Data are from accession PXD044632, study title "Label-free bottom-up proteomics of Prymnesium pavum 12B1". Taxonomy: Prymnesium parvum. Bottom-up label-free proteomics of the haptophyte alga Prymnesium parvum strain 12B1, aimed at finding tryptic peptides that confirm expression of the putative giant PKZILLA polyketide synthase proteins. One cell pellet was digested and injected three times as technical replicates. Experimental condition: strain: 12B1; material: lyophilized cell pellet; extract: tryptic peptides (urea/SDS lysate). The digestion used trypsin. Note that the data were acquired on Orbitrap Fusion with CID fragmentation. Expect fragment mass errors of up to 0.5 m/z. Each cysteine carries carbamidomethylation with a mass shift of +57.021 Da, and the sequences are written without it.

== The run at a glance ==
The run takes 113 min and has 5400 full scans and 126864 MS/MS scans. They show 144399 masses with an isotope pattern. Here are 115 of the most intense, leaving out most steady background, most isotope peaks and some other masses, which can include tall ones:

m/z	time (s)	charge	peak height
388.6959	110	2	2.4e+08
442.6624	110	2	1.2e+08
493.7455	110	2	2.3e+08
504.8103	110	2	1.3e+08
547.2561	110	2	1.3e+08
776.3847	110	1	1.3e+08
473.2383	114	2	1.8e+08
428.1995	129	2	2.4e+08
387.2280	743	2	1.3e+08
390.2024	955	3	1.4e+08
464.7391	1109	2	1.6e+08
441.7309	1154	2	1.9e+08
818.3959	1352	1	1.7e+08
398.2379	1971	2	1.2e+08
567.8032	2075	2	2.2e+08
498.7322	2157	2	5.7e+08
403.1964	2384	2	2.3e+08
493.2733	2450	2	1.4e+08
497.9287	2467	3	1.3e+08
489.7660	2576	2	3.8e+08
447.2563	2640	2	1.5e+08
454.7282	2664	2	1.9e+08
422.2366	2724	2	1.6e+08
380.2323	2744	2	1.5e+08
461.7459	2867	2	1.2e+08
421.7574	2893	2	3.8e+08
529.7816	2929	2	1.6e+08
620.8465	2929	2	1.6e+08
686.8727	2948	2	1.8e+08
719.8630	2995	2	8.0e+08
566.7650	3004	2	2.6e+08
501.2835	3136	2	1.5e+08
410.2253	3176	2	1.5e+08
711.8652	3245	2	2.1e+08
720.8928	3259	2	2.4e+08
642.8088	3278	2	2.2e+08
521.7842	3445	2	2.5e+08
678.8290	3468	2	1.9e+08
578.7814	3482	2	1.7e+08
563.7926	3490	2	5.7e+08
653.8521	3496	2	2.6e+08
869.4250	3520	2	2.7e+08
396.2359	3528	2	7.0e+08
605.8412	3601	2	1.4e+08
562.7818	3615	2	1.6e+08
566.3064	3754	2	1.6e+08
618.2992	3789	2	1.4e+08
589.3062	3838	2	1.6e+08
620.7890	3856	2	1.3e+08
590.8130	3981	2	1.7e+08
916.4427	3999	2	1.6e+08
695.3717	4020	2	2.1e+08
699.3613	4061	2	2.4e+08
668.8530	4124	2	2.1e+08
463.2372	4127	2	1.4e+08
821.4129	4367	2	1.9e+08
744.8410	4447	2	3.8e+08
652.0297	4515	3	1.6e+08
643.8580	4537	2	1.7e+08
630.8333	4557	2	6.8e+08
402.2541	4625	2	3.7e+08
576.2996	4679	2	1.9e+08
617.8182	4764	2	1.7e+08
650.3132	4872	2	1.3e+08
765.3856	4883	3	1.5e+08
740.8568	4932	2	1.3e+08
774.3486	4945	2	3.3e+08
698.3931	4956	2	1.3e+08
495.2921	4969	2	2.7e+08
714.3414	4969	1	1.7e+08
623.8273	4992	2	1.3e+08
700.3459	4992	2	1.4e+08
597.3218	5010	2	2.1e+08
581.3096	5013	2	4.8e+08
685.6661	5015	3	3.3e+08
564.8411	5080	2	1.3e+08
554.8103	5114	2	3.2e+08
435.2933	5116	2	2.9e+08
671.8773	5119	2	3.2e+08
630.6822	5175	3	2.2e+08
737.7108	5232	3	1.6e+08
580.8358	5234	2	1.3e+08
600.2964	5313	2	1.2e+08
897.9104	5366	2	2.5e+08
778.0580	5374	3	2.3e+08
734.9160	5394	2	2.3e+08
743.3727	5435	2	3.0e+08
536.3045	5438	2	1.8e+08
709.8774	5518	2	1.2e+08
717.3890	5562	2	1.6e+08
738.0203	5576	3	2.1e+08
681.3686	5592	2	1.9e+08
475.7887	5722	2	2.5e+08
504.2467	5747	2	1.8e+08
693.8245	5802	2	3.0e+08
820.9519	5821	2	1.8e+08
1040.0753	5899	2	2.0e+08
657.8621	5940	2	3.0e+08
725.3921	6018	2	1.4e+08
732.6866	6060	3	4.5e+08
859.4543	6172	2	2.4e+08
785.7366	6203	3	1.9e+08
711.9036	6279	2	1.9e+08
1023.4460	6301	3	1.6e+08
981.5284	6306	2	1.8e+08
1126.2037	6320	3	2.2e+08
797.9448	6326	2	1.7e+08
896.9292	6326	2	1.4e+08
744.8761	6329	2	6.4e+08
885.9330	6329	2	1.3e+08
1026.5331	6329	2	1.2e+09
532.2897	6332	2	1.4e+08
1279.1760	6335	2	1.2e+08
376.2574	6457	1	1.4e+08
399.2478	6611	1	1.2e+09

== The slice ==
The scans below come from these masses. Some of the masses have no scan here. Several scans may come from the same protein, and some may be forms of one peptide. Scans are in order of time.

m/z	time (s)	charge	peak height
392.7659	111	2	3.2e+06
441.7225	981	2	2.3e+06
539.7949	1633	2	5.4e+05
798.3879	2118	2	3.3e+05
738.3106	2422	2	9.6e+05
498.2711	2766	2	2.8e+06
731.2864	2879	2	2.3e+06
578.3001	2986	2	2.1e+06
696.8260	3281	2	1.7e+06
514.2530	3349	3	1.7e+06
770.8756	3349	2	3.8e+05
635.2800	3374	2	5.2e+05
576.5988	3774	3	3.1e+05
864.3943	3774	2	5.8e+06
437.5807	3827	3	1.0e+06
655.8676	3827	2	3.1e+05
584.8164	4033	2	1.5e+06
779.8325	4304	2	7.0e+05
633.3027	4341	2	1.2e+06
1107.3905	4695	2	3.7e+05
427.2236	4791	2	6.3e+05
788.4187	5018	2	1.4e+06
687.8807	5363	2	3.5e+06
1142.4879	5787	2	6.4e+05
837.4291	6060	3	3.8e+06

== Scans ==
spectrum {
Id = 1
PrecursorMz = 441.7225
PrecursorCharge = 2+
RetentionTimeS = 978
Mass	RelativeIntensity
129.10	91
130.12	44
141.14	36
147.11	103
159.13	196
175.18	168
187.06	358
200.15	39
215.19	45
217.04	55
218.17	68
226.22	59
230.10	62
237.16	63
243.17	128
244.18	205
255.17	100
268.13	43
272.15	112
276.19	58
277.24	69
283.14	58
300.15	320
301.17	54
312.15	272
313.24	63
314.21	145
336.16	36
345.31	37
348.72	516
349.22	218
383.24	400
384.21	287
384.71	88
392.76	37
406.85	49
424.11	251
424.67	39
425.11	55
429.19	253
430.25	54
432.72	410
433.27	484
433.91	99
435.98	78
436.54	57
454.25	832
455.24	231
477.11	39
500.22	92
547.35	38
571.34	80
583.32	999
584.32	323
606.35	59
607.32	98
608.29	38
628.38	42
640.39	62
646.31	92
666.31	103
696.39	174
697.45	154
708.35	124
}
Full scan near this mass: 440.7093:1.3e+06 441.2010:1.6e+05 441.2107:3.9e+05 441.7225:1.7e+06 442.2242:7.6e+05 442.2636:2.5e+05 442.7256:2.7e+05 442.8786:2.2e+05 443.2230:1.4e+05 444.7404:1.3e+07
Potential peptides:
* DALEAAHR | 99%
Matched peaks: {"159.13": "a2", "175.18": "y1", "187.06": "b2", "272.15": "a3", "300.15": "b3", "312.15": "y2", "348.72": "y6²⁺", "383.24": "y3", "429.19": "b4", "430.25": "b4 iso1", "432.72": "precursor-H2O²⁺", "454.25": "y4", "455.24": "y4 iso1", "500.22": "b5", "571.34": "b6", "583.32": "y5", "584.32": "y5 iso1", "696.39": "y6", "708.35": "b7"}

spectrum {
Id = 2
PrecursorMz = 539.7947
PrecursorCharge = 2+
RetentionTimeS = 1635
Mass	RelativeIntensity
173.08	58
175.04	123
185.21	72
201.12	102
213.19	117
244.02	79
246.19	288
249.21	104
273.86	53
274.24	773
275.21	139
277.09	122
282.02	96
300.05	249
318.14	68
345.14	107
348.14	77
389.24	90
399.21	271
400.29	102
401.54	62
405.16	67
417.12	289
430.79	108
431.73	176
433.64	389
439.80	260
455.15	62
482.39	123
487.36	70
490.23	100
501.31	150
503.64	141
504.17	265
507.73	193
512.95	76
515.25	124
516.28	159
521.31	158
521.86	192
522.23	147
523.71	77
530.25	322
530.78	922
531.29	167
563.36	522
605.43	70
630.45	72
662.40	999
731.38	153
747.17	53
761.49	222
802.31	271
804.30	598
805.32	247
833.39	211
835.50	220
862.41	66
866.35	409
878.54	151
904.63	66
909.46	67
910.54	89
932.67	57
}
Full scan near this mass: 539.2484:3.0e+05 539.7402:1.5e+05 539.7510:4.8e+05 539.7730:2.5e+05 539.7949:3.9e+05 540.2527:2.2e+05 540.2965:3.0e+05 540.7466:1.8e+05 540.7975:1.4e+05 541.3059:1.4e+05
Potential peptides:
* DTTVVYRPK | 99%
Matched peaks: {"300.05": "b3-H2O", "318.14": "b3", "389.24": "a4", "399.21": "b4-H2O", "400.29": "y3", "417.12": "b4", "431.73": "y7²⁺", "482.39": "y8²⁺", "516.28": "b5", "530.78": "precursor-H2O²⁺", "563.36": "y4", "662.40": "y5", "761.49": "y6", "835.50": "b7", "862.41": "y7", "932.67": "b8"}

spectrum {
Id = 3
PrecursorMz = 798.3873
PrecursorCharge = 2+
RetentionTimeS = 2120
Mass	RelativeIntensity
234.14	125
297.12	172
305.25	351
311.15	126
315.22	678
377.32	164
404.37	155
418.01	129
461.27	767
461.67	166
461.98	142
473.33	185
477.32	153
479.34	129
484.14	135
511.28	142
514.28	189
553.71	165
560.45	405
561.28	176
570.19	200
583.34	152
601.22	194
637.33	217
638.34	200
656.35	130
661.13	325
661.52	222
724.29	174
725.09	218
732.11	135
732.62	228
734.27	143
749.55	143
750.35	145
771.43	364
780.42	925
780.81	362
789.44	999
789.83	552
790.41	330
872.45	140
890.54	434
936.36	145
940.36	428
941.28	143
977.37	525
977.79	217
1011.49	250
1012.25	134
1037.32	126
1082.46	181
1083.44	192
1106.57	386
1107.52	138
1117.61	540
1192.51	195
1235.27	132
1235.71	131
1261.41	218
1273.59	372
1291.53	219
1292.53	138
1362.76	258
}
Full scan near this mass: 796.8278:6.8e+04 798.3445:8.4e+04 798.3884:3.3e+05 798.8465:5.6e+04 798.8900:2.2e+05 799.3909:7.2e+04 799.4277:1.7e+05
Potential peptides:
* STATEESTGATVGVASK | 99%
Matched peaks: {"234.14": "y2", "305.25": "y3", "404.37": "y4", "461.27": "y5", "560.45": "y6", "561.28": "y6 iso1", "601.22": "b6-H2O", "661.52": "y7", "732.62": "y8", "789.83": "precursor-H2O²⁺", "872.45": "y10-H2O", "890.54": "y10", "977.37": "y11", "1106.57": "y12", "1107.52": "y12 iso1", "1117.61": "b12-H2O", "1192.51": "b13", "1235.71": "y13", "1273.59": "b14-H2O", "1291.53": "b14", "1292.53": "b14 iso1", "1362.76": "b15"}

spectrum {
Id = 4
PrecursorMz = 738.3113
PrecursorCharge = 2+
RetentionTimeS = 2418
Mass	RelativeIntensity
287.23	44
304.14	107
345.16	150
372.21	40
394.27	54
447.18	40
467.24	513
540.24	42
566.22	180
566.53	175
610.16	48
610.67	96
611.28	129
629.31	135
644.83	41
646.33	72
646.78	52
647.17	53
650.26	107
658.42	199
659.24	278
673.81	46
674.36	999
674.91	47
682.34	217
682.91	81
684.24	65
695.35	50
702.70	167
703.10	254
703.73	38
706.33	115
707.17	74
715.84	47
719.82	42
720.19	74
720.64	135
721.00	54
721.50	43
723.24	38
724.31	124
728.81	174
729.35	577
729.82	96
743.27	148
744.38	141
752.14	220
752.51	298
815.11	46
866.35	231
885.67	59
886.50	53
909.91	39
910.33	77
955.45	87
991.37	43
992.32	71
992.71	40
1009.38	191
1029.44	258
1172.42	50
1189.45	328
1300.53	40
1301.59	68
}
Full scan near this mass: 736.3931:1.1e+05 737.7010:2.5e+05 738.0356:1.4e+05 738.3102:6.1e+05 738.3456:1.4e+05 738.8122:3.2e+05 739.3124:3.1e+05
Potential peptides:
* ASQCYNGEVYER | 99%
Matched peaks: {"304.14": "y2", "447.18": "b4", "467.24": "y3", "566.22": "y4", "610.16": "b5", "650.26": "y10-H2O²⁺", "659.24": "y10²⁺", "695.35": "y5", "703.10": "y11²⁺", "706.33": "b6-H2O", "724.31": "b6", "729.35": "precursor-H2O²⁺", "752.51": "y6", "866.35": "y7", "910.33": "b8", "991.37": "b9-H2O", "992.32": "b9-NH3", "1009.38": "b9", "1029.44": "y8", "1189.45": "y9", "1300.53": "y10-NH3", "1301.59": "b11"}

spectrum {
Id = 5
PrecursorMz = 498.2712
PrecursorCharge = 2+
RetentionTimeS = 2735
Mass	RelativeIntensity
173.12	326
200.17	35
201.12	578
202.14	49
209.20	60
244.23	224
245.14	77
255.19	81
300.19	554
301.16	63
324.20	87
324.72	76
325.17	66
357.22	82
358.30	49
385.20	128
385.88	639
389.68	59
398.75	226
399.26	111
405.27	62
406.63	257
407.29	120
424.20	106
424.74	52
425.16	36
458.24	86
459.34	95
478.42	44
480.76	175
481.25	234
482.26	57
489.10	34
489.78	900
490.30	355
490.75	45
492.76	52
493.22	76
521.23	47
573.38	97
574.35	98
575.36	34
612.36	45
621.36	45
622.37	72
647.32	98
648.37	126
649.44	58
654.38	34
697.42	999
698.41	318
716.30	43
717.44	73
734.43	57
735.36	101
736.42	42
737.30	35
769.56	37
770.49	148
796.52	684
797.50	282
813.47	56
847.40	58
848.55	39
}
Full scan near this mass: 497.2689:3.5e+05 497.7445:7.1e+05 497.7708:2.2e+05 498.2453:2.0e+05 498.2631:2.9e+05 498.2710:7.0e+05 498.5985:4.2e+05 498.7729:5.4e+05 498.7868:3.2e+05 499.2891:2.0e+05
Potential peptides:
* EPPVDTLPK | 99%
Matched peaks: {"209.20": "b2-H2O", "244.23": "y2", "324.20": "b3", "357.22": "y3", "385.20": "y7²⁺", "405.27": "b4-H2O", "458.24": "y4", "573.38": "y5", "621.36": "b6-H2O", "654.38": "y6-H2O", "734.43": "b7-H2O", "769.56": "y7"}

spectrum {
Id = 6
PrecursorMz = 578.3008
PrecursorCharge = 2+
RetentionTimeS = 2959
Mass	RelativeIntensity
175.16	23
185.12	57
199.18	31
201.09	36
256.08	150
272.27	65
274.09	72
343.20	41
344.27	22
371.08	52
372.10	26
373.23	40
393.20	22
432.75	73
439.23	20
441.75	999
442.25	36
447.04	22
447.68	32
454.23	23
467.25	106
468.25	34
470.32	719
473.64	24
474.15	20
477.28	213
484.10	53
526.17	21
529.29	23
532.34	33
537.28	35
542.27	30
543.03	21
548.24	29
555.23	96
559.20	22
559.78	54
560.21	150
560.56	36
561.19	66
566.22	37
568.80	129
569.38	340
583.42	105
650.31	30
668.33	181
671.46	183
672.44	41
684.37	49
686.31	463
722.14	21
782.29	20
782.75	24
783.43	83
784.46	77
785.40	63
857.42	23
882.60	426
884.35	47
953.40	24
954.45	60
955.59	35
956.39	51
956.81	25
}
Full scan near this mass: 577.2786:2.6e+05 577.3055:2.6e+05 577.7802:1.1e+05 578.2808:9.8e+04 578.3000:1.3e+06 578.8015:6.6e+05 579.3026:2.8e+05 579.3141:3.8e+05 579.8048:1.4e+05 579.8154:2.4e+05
Potential peptides:
* DSAPTTLPTPR | 99%
Matched peaks: {"185.12": "b2-H2O", "256.08": "b3-H2O", "272.27": "y2", "274.09": "b3", "343.20": "a4", "371.08": "b4", "373.23": "y3", "441.75": "y8²⁺", "454.23": "b5-H2O", "470.32": "y4", "477.28": "y9²⁺", "555.23": "b6-H2O", "569.38": "precursor-H2O²⁺", "583.42": "y5", "668.33": "b7-H2O", "684.37": "y6", "686.31": "b7", "783.43": "b8", "882.60": "y8", "884.35": "b9"}

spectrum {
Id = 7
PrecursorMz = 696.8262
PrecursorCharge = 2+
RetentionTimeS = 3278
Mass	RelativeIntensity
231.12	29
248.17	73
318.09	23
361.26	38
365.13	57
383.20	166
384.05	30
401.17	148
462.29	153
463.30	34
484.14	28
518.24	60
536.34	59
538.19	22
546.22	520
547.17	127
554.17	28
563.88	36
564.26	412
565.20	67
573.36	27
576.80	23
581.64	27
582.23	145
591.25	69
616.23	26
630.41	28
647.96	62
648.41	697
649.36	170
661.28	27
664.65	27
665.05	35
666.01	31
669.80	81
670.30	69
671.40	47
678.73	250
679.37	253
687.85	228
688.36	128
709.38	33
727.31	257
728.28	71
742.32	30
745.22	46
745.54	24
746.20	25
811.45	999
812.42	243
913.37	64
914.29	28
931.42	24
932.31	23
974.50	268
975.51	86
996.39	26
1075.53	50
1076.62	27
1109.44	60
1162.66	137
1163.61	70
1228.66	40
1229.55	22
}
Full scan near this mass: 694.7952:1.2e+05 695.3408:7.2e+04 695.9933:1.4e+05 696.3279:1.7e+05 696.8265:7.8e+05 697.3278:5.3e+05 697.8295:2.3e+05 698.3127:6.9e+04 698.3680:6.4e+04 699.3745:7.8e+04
Potential peptides:
* ETSTYYGETLTK | 99%
Matched peaks: {"248.17": "y2", "318.09": "b3", "361.26": "y3", "401.17": "b4-H2O", "462.29": "y4", "463.30": "y4 iso1", "554.17": "a5", "564.26": "b5-H2O", "573.36": "y5-H2O", "582.23": "b5", "591.25": "y5", "630.41": "y6-H2O", "648.41": "y6", "649.36": "y6 iso1", "687.85": "precursor-H2O²⁺", "727.31": "b6-H2O", "728.28": "b6-H2O iso1", "745.22": "b6", "811.45": "y7", "812.42": "y7 iso1", "913.37": "b8-H2O", "914.29": "b8-H2O iso1", "931.42": "b8", "974.50": "y8", "975.51": "y8 iso1", "1075.53": "y9", "1076.62": "y9 iso1", "1162.66": "y10", "1163.61": "y10 iso1", "1228.66": "b11-H2O", "1229.55": "b11-H2O iso1"}

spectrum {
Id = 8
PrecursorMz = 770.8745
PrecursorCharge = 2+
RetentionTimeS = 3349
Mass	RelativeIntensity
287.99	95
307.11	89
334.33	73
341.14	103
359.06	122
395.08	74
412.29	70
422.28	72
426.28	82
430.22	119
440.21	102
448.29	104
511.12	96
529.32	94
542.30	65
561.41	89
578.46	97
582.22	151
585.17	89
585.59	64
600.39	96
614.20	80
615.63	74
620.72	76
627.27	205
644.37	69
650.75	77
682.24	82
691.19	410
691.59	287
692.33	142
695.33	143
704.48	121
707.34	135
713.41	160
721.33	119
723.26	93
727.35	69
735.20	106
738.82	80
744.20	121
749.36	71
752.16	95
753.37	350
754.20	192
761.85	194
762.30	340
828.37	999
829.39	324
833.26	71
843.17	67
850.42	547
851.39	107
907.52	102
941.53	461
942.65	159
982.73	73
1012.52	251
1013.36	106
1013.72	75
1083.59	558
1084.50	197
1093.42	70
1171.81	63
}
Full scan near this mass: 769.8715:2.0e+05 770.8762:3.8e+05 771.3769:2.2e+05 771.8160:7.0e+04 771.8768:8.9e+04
Potential peptides:
* TADAVAALHGGECLR | 99%
Matched peaks: {"341.14": "b4-H2O", "359.06": "b4", "430.22": "a5 or y3-H2O", "440.21": "b5-H2O", "448.29": "y3", "529.32": "b6", "542.30": "y10²⁺", "582.22": "b7-H2O", "600.39": "b7", "627.27": "y12²⁺ or b13²⁺", "691.19": "y6", "695.33": "b8-H2O", "713.41": "b8", "762.30": "precursor-H2O²⁺", "828.37": "y7", "829.39": "y7 iso1", "850.42": "b9", "851.39": "b9 iso1", "907.52": "b10", "941.53": "y8", "942.65": "y8 iso1", "1012.52": "y9", "1013.36": "y9 iso1", "1083.59": "y10", "1084.50": "y10 iso1", "1093.42": "b12"}

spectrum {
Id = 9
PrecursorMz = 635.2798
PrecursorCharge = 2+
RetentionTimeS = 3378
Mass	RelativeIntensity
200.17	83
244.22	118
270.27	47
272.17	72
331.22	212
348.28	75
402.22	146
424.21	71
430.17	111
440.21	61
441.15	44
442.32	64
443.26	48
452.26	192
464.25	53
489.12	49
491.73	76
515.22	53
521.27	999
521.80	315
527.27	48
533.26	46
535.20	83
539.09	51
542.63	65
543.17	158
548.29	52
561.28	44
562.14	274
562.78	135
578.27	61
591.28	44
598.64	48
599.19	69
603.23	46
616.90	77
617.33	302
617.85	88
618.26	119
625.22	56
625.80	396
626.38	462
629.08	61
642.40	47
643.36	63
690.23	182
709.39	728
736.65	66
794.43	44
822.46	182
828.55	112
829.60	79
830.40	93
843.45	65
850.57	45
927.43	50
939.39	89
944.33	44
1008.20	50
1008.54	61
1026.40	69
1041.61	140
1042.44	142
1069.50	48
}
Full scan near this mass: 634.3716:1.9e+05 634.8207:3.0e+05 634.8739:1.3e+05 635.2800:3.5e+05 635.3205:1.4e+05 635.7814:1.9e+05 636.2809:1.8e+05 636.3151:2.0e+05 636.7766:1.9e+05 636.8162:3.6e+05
Potential peptides:
* EASCIFCASPK | 99%
Matched peaks: {"244.22": "y2", "270.27": "b3-H2O", "331.22": "y3", "402.22": "y4", "430.17": "b4-H2O", "491.73": "y8²⁺", "533.26": "a5", "535.20": "y9²⁺", "543.17": "b5-H2O", "561.28": "b5", "562.14": "y5", "626.38": "precursor-H2O²⁺", "690.23": "b6-H2O", "709.39": "y6", "822.46": "y7", "939.39": "b8", "1008.54": "b9-H2O", "1026.40": "b9", "1069.50": "y9"}

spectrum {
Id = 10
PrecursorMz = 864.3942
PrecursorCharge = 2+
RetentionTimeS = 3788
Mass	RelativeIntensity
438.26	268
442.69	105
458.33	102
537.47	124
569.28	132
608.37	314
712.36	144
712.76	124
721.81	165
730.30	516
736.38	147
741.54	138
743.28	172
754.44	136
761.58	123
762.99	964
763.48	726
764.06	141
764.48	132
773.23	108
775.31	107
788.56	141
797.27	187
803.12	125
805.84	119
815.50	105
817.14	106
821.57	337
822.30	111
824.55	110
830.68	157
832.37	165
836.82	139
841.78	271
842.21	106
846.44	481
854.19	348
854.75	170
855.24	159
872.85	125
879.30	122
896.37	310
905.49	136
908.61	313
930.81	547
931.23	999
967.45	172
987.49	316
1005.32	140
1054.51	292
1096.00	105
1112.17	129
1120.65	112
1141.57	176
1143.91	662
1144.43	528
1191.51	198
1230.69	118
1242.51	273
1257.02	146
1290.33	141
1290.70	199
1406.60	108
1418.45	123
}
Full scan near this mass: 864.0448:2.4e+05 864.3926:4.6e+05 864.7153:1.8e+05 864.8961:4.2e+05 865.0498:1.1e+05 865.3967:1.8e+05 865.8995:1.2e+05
Potential peptides:
* DGIAETSSACGAAVGAYK | 99%
Matched peaks: {"438.26": "y4", "458.33": "a5", "569.28": "b6-H2O", "608.37": "y6", "721.81": "y15²⁺", "736.38": "y8", "743.28": "b8-H2O", "832.37": "b9", "896.37": "y9", "967.45": "y10", "1054.51": "y11", "1141.57": "y12", "1191.51": "b13", "1242.51": "y13", "1290.70": "b14"}

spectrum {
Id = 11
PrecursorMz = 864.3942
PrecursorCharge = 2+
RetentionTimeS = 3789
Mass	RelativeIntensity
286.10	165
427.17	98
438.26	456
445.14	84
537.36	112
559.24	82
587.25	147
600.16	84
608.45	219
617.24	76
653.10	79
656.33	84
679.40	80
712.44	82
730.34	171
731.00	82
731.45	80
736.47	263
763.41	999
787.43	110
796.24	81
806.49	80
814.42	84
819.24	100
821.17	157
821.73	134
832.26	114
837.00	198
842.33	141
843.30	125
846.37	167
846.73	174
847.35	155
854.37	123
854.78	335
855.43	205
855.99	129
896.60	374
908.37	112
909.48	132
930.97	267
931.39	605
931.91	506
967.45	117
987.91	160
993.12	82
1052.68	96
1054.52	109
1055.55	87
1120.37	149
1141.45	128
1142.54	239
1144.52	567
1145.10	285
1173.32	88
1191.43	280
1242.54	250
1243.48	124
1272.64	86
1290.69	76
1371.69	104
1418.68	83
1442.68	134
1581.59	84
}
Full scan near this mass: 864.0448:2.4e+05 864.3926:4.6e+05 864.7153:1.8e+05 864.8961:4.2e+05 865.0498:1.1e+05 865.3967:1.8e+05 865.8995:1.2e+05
Same precursor as scan 10 and at about the same time. The peaks in common include that scan's y4, y6, y8, y9, y10, y11, y12 and y13.
Potential peptides:
* DGIAETSSACGAAVGAYK | 99%
Matched peaks: {"286.10": "b3", "438.26": "y4", "537.36": "y5", "559.24": "a6", "587.25": "b6", "608.45": "y6", "656.33": "b7-H2O", "679.40": "y7", "736.47": "y8", "814.42": "b9-H2O", "832.26": "b9", "855.43": "precursor-H2O²⁺", "896.60": "y9", "967.45": "y10", "1054.52": "y11", "1055.55": "y11 iso1", "1120.37": "b12", "1141.45": "y12", "1191.43": "b13", "1242.54": "y13", "1243.48": "y13 iso1", "1272.64": "b14-H2O", "1290.69": "b14", "1371.69": "y14", "1418.68": "b16", "1442.68": "y15", "1581.59": "b17"}

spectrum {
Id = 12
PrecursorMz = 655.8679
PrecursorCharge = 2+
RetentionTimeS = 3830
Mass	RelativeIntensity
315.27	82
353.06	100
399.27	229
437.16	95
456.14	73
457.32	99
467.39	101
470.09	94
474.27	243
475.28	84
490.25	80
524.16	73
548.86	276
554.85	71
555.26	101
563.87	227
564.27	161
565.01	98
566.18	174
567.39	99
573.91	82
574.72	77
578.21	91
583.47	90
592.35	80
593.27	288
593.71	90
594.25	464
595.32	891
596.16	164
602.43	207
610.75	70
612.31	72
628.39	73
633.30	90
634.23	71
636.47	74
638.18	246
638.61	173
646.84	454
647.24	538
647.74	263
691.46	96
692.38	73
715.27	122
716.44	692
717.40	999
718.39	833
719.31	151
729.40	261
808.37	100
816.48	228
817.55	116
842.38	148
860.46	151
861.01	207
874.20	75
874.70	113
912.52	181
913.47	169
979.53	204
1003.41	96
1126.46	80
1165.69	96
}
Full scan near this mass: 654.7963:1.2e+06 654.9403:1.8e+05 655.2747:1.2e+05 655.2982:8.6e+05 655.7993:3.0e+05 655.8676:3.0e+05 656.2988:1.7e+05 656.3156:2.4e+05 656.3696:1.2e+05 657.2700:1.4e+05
Potential peptides:
* LAFYTIKPTEK | 99%
Matched peaks: {"456.14": "y4-H2O", "474.27": "y4", "475.28": "y4 iso1", "490.25": "y8²⁺", "554.85": "y9-H2O²⁺", "563.87": "y9²⁺", "578.21": "b5-H2O", "602.43": "y5", "647.24": "precursor-H2O²⁺", "691.46": "b6-H2O", "816.48": "y7", "817.55": "y7 iso1", "979.53": "y8"}

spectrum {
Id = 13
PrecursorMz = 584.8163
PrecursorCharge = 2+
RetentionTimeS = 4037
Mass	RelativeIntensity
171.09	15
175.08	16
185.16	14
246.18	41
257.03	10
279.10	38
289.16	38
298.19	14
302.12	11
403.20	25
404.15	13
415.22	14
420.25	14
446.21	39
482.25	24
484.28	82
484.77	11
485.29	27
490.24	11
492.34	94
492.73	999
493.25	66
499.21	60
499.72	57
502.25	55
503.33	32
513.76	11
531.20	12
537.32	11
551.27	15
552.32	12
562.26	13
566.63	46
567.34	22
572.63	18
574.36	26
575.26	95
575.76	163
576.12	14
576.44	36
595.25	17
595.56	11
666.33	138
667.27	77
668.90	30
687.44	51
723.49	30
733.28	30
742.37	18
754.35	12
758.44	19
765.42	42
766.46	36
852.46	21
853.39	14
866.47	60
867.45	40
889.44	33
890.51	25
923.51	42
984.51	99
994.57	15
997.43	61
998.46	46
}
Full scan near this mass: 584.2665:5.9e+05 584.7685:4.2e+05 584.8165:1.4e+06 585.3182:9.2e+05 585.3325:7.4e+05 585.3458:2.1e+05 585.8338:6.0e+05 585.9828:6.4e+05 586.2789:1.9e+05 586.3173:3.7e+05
Potential peptides:
* ALPEALQEAAR | 99%
Matched peaks: {"246.18": "y2", "446.21": "y4", "482.25": "b5", "492.73": "y9²⁺", "567.34": "a6", "574.36": "y5", "575.76": "precursor-H2O²⁺", "687.44": "y6", "723.49": "b7", "852.46": "b8", "853.39": "b8 iso1", "923.51": "b9", "984.51": "y9", "994.57": "b10"}

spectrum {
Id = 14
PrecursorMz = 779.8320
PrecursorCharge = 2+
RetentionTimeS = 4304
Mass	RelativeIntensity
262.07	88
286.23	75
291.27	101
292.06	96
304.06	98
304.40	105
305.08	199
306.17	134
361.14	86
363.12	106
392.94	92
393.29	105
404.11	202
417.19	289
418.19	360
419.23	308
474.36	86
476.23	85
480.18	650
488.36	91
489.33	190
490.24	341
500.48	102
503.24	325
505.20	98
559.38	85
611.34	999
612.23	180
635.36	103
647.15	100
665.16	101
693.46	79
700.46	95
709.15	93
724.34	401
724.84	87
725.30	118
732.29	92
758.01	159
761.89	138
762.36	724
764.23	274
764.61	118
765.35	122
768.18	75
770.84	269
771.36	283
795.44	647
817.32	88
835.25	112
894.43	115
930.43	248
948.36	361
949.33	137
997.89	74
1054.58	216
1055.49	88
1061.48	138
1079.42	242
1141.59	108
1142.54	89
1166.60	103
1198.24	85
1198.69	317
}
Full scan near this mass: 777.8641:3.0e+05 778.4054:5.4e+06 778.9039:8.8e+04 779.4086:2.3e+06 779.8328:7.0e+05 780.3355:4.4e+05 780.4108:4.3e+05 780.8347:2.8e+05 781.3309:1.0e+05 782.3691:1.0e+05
Potential peptides:
* SSDAGSCVAIMSMSR | 99%
Matched peaks: {"262.07": "y2 or a3", "361.14": "b4", "393.29": "y3", "418.19": "b5", "480.18": "y4", "505.20": "b6", "611.34": "y5", "612.23": "y5 iso1", "635.36": "y12²⁺", "647.15": "b7-H2O", "665.16": "b7", "724.34": "y6", "764.23": "b8", "770.84": "precursor-H2O²⁺", "795.44": "y7", "817.32": "b9-H2O", "835.25": "b9", "894.43": "y8", "930.43": "b10-H2O", "948.36": "b10", "949.33": "b10 iso1", "1054.58": "y9", "1055.49": "y9 iso1", "1061.48": "b11-H2O", "1079.42": "b11", "1141.59": "y10", "1142.54": "y10 iso1", "1166.60": "b12", "1198.69": "y11"}

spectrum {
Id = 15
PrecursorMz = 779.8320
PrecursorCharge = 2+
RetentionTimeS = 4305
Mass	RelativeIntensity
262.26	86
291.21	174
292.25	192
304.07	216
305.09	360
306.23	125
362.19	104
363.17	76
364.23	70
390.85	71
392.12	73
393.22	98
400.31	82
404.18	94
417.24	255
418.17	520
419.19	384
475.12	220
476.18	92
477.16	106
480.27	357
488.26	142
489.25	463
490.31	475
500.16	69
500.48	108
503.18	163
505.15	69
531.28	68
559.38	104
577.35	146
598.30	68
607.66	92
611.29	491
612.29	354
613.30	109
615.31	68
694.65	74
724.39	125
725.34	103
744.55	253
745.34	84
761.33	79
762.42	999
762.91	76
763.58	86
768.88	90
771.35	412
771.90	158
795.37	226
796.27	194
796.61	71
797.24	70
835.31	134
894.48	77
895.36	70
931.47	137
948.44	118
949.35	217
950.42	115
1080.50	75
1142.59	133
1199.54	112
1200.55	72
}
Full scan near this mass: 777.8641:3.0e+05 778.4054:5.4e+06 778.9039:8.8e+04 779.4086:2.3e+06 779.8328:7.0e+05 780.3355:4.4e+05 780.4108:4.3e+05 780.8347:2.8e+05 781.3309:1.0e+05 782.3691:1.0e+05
The same precursor as scan 14 and at about the same time. Recurring here: that scan's b9, b10, y3, y4, y5, y6, y7 and y8.
Potential peptides:
* SSDAGSCVAIMSMSR | 99%
Matched peaks: {"262.26": "y2", "393.22": "y3", "400.31": "b5-H2O", "418.17": "b5", "477.16": "a6", "480.27": "y4", "505.15": "b6", "611.29": "y5", "724.39": "y6", "795.37": "y7", "835.31": "b9", "894.48": "y8", "948.44": "b10"}

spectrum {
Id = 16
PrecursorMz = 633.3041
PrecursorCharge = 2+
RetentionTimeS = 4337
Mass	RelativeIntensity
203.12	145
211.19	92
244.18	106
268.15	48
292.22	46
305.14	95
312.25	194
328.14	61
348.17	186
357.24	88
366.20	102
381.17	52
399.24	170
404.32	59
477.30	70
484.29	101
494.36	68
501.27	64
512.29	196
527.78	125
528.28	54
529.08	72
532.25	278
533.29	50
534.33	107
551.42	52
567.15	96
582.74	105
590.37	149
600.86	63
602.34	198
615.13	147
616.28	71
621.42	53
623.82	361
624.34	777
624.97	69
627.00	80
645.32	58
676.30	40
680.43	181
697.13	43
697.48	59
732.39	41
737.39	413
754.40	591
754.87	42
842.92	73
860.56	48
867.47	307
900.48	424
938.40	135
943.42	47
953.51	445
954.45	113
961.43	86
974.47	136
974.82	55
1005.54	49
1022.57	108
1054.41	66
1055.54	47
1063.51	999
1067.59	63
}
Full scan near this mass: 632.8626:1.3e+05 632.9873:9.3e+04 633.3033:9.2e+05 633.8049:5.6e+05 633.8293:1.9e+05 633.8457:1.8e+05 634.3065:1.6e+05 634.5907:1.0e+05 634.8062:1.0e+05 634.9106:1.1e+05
Potential peptides:
* TTYYFDAVGTK | 99%
Matched peaks: {"203.12": "b2", "305.14": "y3", "348.17": "b3-H2O", "366.20": "b3", "404.32": "y4", "501.27": "a4", "532.25": "y9²⁺", "582.74": "y10²⁺", "590.37": "y6", "624.34": "precursor-H2O²⁺", "676.30": "b5", "737.39": "y7", "900.48": "y8", "943.42": "b8-H2O", "961.43": "b8", "1063.51": "y9"}

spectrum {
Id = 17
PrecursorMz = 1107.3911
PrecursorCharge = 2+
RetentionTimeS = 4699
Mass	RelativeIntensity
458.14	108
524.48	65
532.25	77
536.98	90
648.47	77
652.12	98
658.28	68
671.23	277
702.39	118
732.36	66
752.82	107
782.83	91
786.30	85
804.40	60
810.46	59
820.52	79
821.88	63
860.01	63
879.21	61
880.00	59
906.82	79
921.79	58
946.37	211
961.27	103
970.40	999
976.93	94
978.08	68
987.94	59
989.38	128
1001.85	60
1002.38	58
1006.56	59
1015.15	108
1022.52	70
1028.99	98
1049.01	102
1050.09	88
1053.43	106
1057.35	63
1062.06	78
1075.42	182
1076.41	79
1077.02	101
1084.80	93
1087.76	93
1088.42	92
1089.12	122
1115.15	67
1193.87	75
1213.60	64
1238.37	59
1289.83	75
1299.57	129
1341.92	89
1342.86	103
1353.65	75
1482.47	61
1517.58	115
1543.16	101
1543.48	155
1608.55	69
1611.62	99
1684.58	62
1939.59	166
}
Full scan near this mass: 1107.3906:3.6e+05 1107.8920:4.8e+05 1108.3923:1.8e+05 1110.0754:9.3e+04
Potential peptides:
* NCPCAEEDYECDFGYER | 99%
Matched peaks: {"532.25": "b4", "671.23": "y5", "732.36": "b6", "786.30": "y6", "921.79": "y14²⁺", "946.37": "y7", "970.40": "y15²⁺", "1057.35": "y8-H2O", "1075.42": "y8", "1076.41": "y8 iso1", "1238.37": "y9", "1482.47": "y11", "1543.48": "b12", "1611.62": "y12", "1939.59": "y15"}

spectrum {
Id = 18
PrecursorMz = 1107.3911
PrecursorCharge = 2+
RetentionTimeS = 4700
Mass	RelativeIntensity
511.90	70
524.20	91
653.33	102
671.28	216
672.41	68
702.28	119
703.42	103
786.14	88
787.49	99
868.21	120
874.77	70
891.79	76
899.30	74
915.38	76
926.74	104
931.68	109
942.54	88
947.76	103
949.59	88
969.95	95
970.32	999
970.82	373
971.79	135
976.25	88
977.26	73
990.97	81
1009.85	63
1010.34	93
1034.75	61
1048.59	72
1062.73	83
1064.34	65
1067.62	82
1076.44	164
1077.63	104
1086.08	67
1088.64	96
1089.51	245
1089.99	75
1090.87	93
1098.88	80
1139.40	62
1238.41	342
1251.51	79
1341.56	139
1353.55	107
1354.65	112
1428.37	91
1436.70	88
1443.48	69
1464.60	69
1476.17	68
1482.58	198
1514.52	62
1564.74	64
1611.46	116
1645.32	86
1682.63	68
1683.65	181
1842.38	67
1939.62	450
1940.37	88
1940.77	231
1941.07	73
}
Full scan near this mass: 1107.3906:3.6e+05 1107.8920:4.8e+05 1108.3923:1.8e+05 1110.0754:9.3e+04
Same precursor as scan 17 and at about the same time. Shared peaks include scan 17's y5, y6, y9, y11, y12, y15 and y15²⁺.
Potential peptides:
* NCPCAEEDYECDFGYER | 99%
Matched peaks: {"524.20": "y4", "653.33": "y5-H2O", "671.28": "y5", "672.41": "y5 iso1", "786.14": "y6", "970.32": "y15²⁺", "976.25": "b8", "1139.40": "b9", "1238.41": "y9", "1251.51": "b10-NH3", "1353.55": "y10", "1354.65": "y10 iso1", "1428.37": "b11", "1464.60": "y11-H2O", "1482.58": "y11", "1611.46": "y12", "1682.63": "y13", "1939.62": "y15"}

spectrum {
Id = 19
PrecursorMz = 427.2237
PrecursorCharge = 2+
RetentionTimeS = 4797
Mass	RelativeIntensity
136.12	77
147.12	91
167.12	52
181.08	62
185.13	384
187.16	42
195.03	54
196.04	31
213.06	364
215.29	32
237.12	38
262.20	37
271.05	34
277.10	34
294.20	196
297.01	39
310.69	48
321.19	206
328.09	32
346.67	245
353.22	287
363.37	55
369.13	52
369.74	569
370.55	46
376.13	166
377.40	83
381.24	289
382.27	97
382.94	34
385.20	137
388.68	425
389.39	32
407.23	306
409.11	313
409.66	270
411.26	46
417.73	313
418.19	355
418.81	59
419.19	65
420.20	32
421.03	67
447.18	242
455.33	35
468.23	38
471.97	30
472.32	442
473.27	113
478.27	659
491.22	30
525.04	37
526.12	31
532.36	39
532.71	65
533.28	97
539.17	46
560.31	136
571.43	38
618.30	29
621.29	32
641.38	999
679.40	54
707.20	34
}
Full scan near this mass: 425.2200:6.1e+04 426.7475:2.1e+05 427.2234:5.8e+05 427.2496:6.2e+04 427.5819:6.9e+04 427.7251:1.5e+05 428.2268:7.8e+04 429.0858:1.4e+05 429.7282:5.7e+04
Potential peptides:
* DPYALFK | 99%
Matched peaks: {"136.12": "imm Y", "147.12": "y1", "185.13": "a2", "195.03": "b2-H2O", "213.06": "b2", "277.10": "y2-NH3", "294.20": "y2", "321.19": "y5²⁺", "369.74": "y6²⁺", "376.13": "b3", "407.23": "y3", "418.19": "precursor-H2O²⁺", "447.18": "b4", "478.27": "y4", "560.31": "b5", "641.38": "y5"}

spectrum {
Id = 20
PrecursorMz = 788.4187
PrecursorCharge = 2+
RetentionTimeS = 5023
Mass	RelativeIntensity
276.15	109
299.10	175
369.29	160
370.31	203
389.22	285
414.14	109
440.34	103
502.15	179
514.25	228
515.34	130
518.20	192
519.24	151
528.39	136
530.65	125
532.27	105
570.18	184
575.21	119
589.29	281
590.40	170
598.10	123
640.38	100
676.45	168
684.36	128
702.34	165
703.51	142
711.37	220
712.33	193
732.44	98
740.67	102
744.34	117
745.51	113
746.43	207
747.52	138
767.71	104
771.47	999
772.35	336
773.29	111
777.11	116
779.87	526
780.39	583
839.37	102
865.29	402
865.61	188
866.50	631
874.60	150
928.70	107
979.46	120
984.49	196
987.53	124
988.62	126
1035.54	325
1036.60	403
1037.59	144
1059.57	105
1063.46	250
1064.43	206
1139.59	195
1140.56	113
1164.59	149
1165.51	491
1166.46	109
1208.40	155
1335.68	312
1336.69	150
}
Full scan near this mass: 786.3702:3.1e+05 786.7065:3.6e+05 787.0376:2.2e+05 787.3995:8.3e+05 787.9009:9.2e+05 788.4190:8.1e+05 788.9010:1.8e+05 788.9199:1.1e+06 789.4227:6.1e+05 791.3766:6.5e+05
Potential peptides:
* LQGIEGIYIANEQK | 98%
Matched peaks: {"299.10": "b3", "518.20": "y4", "589.29": "y5", "684.36": "y6-H2O", "702.34": "y6", "711.37": "b7", "779.87": "precursor-H2O²⁺", "780.39": "precursor-NH3²⁺", "865.29": "y7", "874.60": "b8", "987.53": "b9", "1035.54": "y9", "1164.59": "y10"}

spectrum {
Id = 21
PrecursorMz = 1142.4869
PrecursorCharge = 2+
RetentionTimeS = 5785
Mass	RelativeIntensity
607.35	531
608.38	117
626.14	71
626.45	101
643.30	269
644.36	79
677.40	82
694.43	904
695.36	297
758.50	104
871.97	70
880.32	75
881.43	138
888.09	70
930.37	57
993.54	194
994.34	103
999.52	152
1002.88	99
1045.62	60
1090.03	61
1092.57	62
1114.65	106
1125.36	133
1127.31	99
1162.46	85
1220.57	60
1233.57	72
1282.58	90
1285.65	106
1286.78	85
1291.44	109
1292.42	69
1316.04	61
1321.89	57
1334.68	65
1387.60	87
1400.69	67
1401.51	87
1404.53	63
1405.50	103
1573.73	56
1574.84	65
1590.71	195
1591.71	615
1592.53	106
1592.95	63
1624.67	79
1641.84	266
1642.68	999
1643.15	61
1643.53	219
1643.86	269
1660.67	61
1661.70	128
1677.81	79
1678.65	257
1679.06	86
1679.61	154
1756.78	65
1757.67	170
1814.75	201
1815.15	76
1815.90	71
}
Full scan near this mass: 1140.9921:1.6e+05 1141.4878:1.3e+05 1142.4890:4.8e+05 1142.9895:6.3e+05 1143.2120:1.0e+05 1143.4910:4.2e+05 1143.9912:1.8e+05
Potential peptides:
* GVENAGDPGSDYELWSPYDGR | 90%
Matched peaks: {"607.35": "y5", "608.38": "y5 iso1", "626.45": "b7-NH3", "643.30": "b7", "644.36": "b7 iso1", "677.40": "y6-NH3", "694.43": "y6", "695.36": "y6 iso1", "880.32": "y7", "993.54": "y8", "999.52": "b11", "1162.46": "b12", "1285.65": "y10", "1286.78": "y10 iso1", "1291.44": "b13", "1292.42": "b13 iso1", "1387.60": "b14-NH3", "1400.69": "y11", "1404.53": "b14", "1573.73": "b15-NH3", "1574.84": "b15-NH3 iso1", "1590.71": "b15", "1624.67": "y14-NH3", "1641.84": "y14", "1660.67": "b16-NH3", "1677.81": "b16"}

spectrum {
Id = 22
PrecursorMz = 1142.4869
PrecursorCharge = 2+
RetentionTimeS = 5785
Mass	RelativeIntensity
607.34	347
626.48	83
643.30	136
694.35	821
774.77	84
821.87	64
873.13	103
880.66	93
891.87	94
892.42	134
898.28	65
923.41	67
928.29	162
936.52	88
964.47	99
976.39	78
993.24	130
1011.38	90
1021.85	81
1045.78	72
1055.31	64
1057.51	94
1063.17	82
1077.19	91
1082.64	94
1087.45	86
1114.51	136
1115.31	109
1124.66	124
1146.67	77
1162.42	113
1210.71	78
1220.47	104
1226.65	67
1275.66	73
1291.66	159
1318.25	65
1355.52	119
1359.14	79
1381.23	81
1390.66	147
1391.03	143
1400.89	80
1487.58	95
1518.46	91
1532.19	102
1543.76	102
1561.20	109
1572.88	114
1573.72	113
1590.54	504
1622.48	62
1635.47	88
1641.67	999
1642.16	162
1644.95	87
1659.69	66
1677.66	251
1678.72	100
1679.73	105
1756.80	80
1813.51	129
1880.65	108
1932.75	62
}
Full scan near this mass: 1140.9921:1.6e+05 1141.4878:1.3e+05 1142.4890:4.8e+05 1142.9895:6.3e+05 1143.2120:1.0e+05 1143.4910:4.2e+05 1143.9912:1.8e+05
The same precursor as scan 21 and at about the same time. The peaks in common include that scan's b12, b13, b15, b16, y5, y6, y8 and y14.
Potential peptides:
* GVENAGDPGSDYELWSPYDGR | 99%
Matched peaks: {"607.34": "y5", "643.30": "b7", "694.35": "y6", "898.28": "y16-H2O²⁺", "976.39": "y8-NH3", "993.24": "y8", "1162.42": "b12", "1291.66": "b13", "1487.58": "y12", "1590.54": "b15", "1641.67": "y14", "1659.69": "b16-H2O", "1677.66": "b16", "1678.72": "b16 iso1", "1813.51": "y16"}

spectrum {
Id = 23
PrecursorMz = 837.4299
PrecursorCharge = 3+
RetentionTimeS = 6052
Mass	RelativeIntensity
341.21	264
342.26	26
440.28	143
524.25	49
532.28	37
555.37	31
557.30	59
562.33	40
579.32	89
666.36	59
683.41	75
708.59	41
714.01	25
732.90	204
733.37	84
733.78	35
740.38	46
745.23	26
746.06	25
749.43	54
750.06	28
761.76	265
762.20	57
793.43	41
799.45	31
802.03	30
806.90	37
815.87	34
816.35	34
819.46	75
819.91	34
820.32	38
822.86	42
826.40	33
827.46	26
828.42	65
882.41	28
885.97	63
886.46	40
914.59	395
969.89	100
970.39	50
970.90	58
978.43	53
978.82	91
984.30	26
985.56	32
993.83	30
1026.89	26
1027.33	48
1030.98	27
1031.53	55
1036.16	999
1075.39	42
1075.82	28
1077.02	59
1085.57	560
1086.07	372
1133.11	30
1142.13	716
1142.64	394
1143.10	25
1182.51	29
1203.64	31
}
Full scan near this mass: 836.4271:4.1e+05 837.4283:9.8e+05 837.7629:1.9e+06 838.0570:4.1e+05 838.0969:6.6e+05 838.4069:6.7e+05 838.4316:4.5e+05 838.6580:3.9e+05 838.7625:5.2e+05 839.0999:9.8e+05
Potential peptides:
* NILVDQGSADNFLSTQLHPEALK | 99%
Matched peaks: {"341.21": "b3", "440.28": "b4", "557.30": "y5", "666.36": "b6-NH3", "683.41": "b6", "740.38": "b7", "749.43": "y13²⁺", "761.76": "y21³⁺", "806.90": "y14²⁺", "885.97": "y16²⁺", "914.59": "y17²⁺", "969.89": "y18-NH3²⁺ or y18-H2O²⁺", "978.82": "y18²⁺", "1036.16": "y19²⁺", "1085.57": "y20²⁺", "1142.13": "y21²⁺"}

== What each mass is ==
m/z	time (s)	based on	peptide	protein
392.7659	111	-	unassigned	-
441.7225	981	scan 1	DALEAAHR	S-formylglutathione hydrolase (A0AB34JN16)
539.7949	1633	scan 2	DTTVVYRPK	Uncharacterized protein (A0AB34IS84)
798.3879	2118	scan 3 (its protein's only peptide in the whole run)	STATEESTGATVGVASK	Ribosomal RNA-processing protein 7 C-terminal domain-containing protein (A0AB34JGK2) (rests on one peptide)
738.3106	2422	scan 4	ASQCYNGEVYER	VPS10 domain-containing protein (A0AB34K329)
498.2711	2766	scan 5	EPPVDTLPK	Uncharacterized protein (A0AB34JZJ6)
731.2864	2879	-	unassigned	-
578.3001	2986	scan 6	DSAPTTLPTPR	Uncharacterized protein (A0AB34JZJ6)
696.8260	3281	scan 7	ETSTYYGETLTK	Uncharacterized protein (A0AB34IS84)
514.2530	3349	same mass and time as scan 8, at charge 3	TADAVAALHGGECLR	S-formylglutathione hydrolase (A0AB34JN16)
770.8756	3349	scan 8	TADAVAALHGGECLR	S-formylglutathione hydrolase (A0AB34JN16)
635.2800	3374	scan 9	EASCIFCASPK	S-formylglutathione hydrolase (A0AB34JN16)
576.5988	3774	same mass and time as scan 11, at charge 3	DGIAETSSACGAAVGAYK	Limiting CO2-inducible protein B/C beta carbonyic anhydrase domain-containing protein (A0AB34K479)
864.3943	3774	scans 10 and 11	DGIAETSSACGAAVGAYK	Limiting CO2-inducible protein B/C beta carbonyic anhydrase domain-containing protein (A0AB34K479)
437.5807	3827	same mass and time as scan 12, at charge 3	LAFYTIKPTEK	Uncharacterized protein (A0AB34IS84)
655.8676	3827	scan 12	LAFYTIKPTEK	Uncharacterized protein (A0AB34IS84)
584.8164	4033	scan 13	ALPEALQEAAR	Uncharacterized protein (A0AB34JQ68)
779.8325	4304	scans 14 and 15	SSDAGSCVAIMSMSR	VPS10 domain-containing protein (A0AB34K329)
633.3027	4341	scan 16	TTYYFDAVGTK	Uncharacterized protein (A0AB34IS84)
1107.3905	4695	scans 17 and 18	NCPCAEEDYECDFGYER	VPS10 domain-containing protein (A0AB34K329)
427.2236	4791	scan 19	DPYALFK	Uncharacterized protein (A0AB34JQ68)
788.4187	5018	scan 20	LQGIEGIYIANEQK	VPS10 domain-containing protein (A0AB34K329)
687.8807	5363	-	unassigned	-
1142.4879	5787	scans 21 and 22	GVENAGDPGSDYELWSPYDGR	VPS10 domain-containing protein (A0AB34K329)
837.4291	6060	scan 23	NILVDQGSADNFLSTQLHPEALK	S-formylglutathione hydrolase (A0AB34JN16)

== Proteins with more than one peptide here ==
- Scans 1, 8, 9 and 23: 4 peptides of S-formylglutathione hydrolase (AB1Y20_017580, A0AB34JN16). These scans cover residues 458-468, 639-646, 718-732 and 960-982 of its 1027 residues.
- Scans 2, 7, 12 and 16: 4 peptides of Uncharacterized protein (AB1Y20_008689, A0AB34IS84). These scans cover residues 30-41, 53-63, 70-80 and 90-98 of its 216 residues.
- Scans 4, 14, 15, 17, 18, 20, 21 and 22: 5 peptides of VPS10 domain-containing protein (AB1Y20_009167, A0AB34K329). These scans cover residues 344-357, 553-573, 593-604 and 610-641 of its 827 residues.
- Scans 5 and 6: 2 peptides of Uncharacterized protein (AB1Y20_015150, A0AB34JZJ6). These scans cover residues 160-168 and 220-230 of its 302 residues.
- Scans 13 and 19: 2 peptides of Uncharacterized protein (AB1Y20_017815, A0AB34JQ68). These scans cover residues 57-63 and 121-131 of its 164 residues.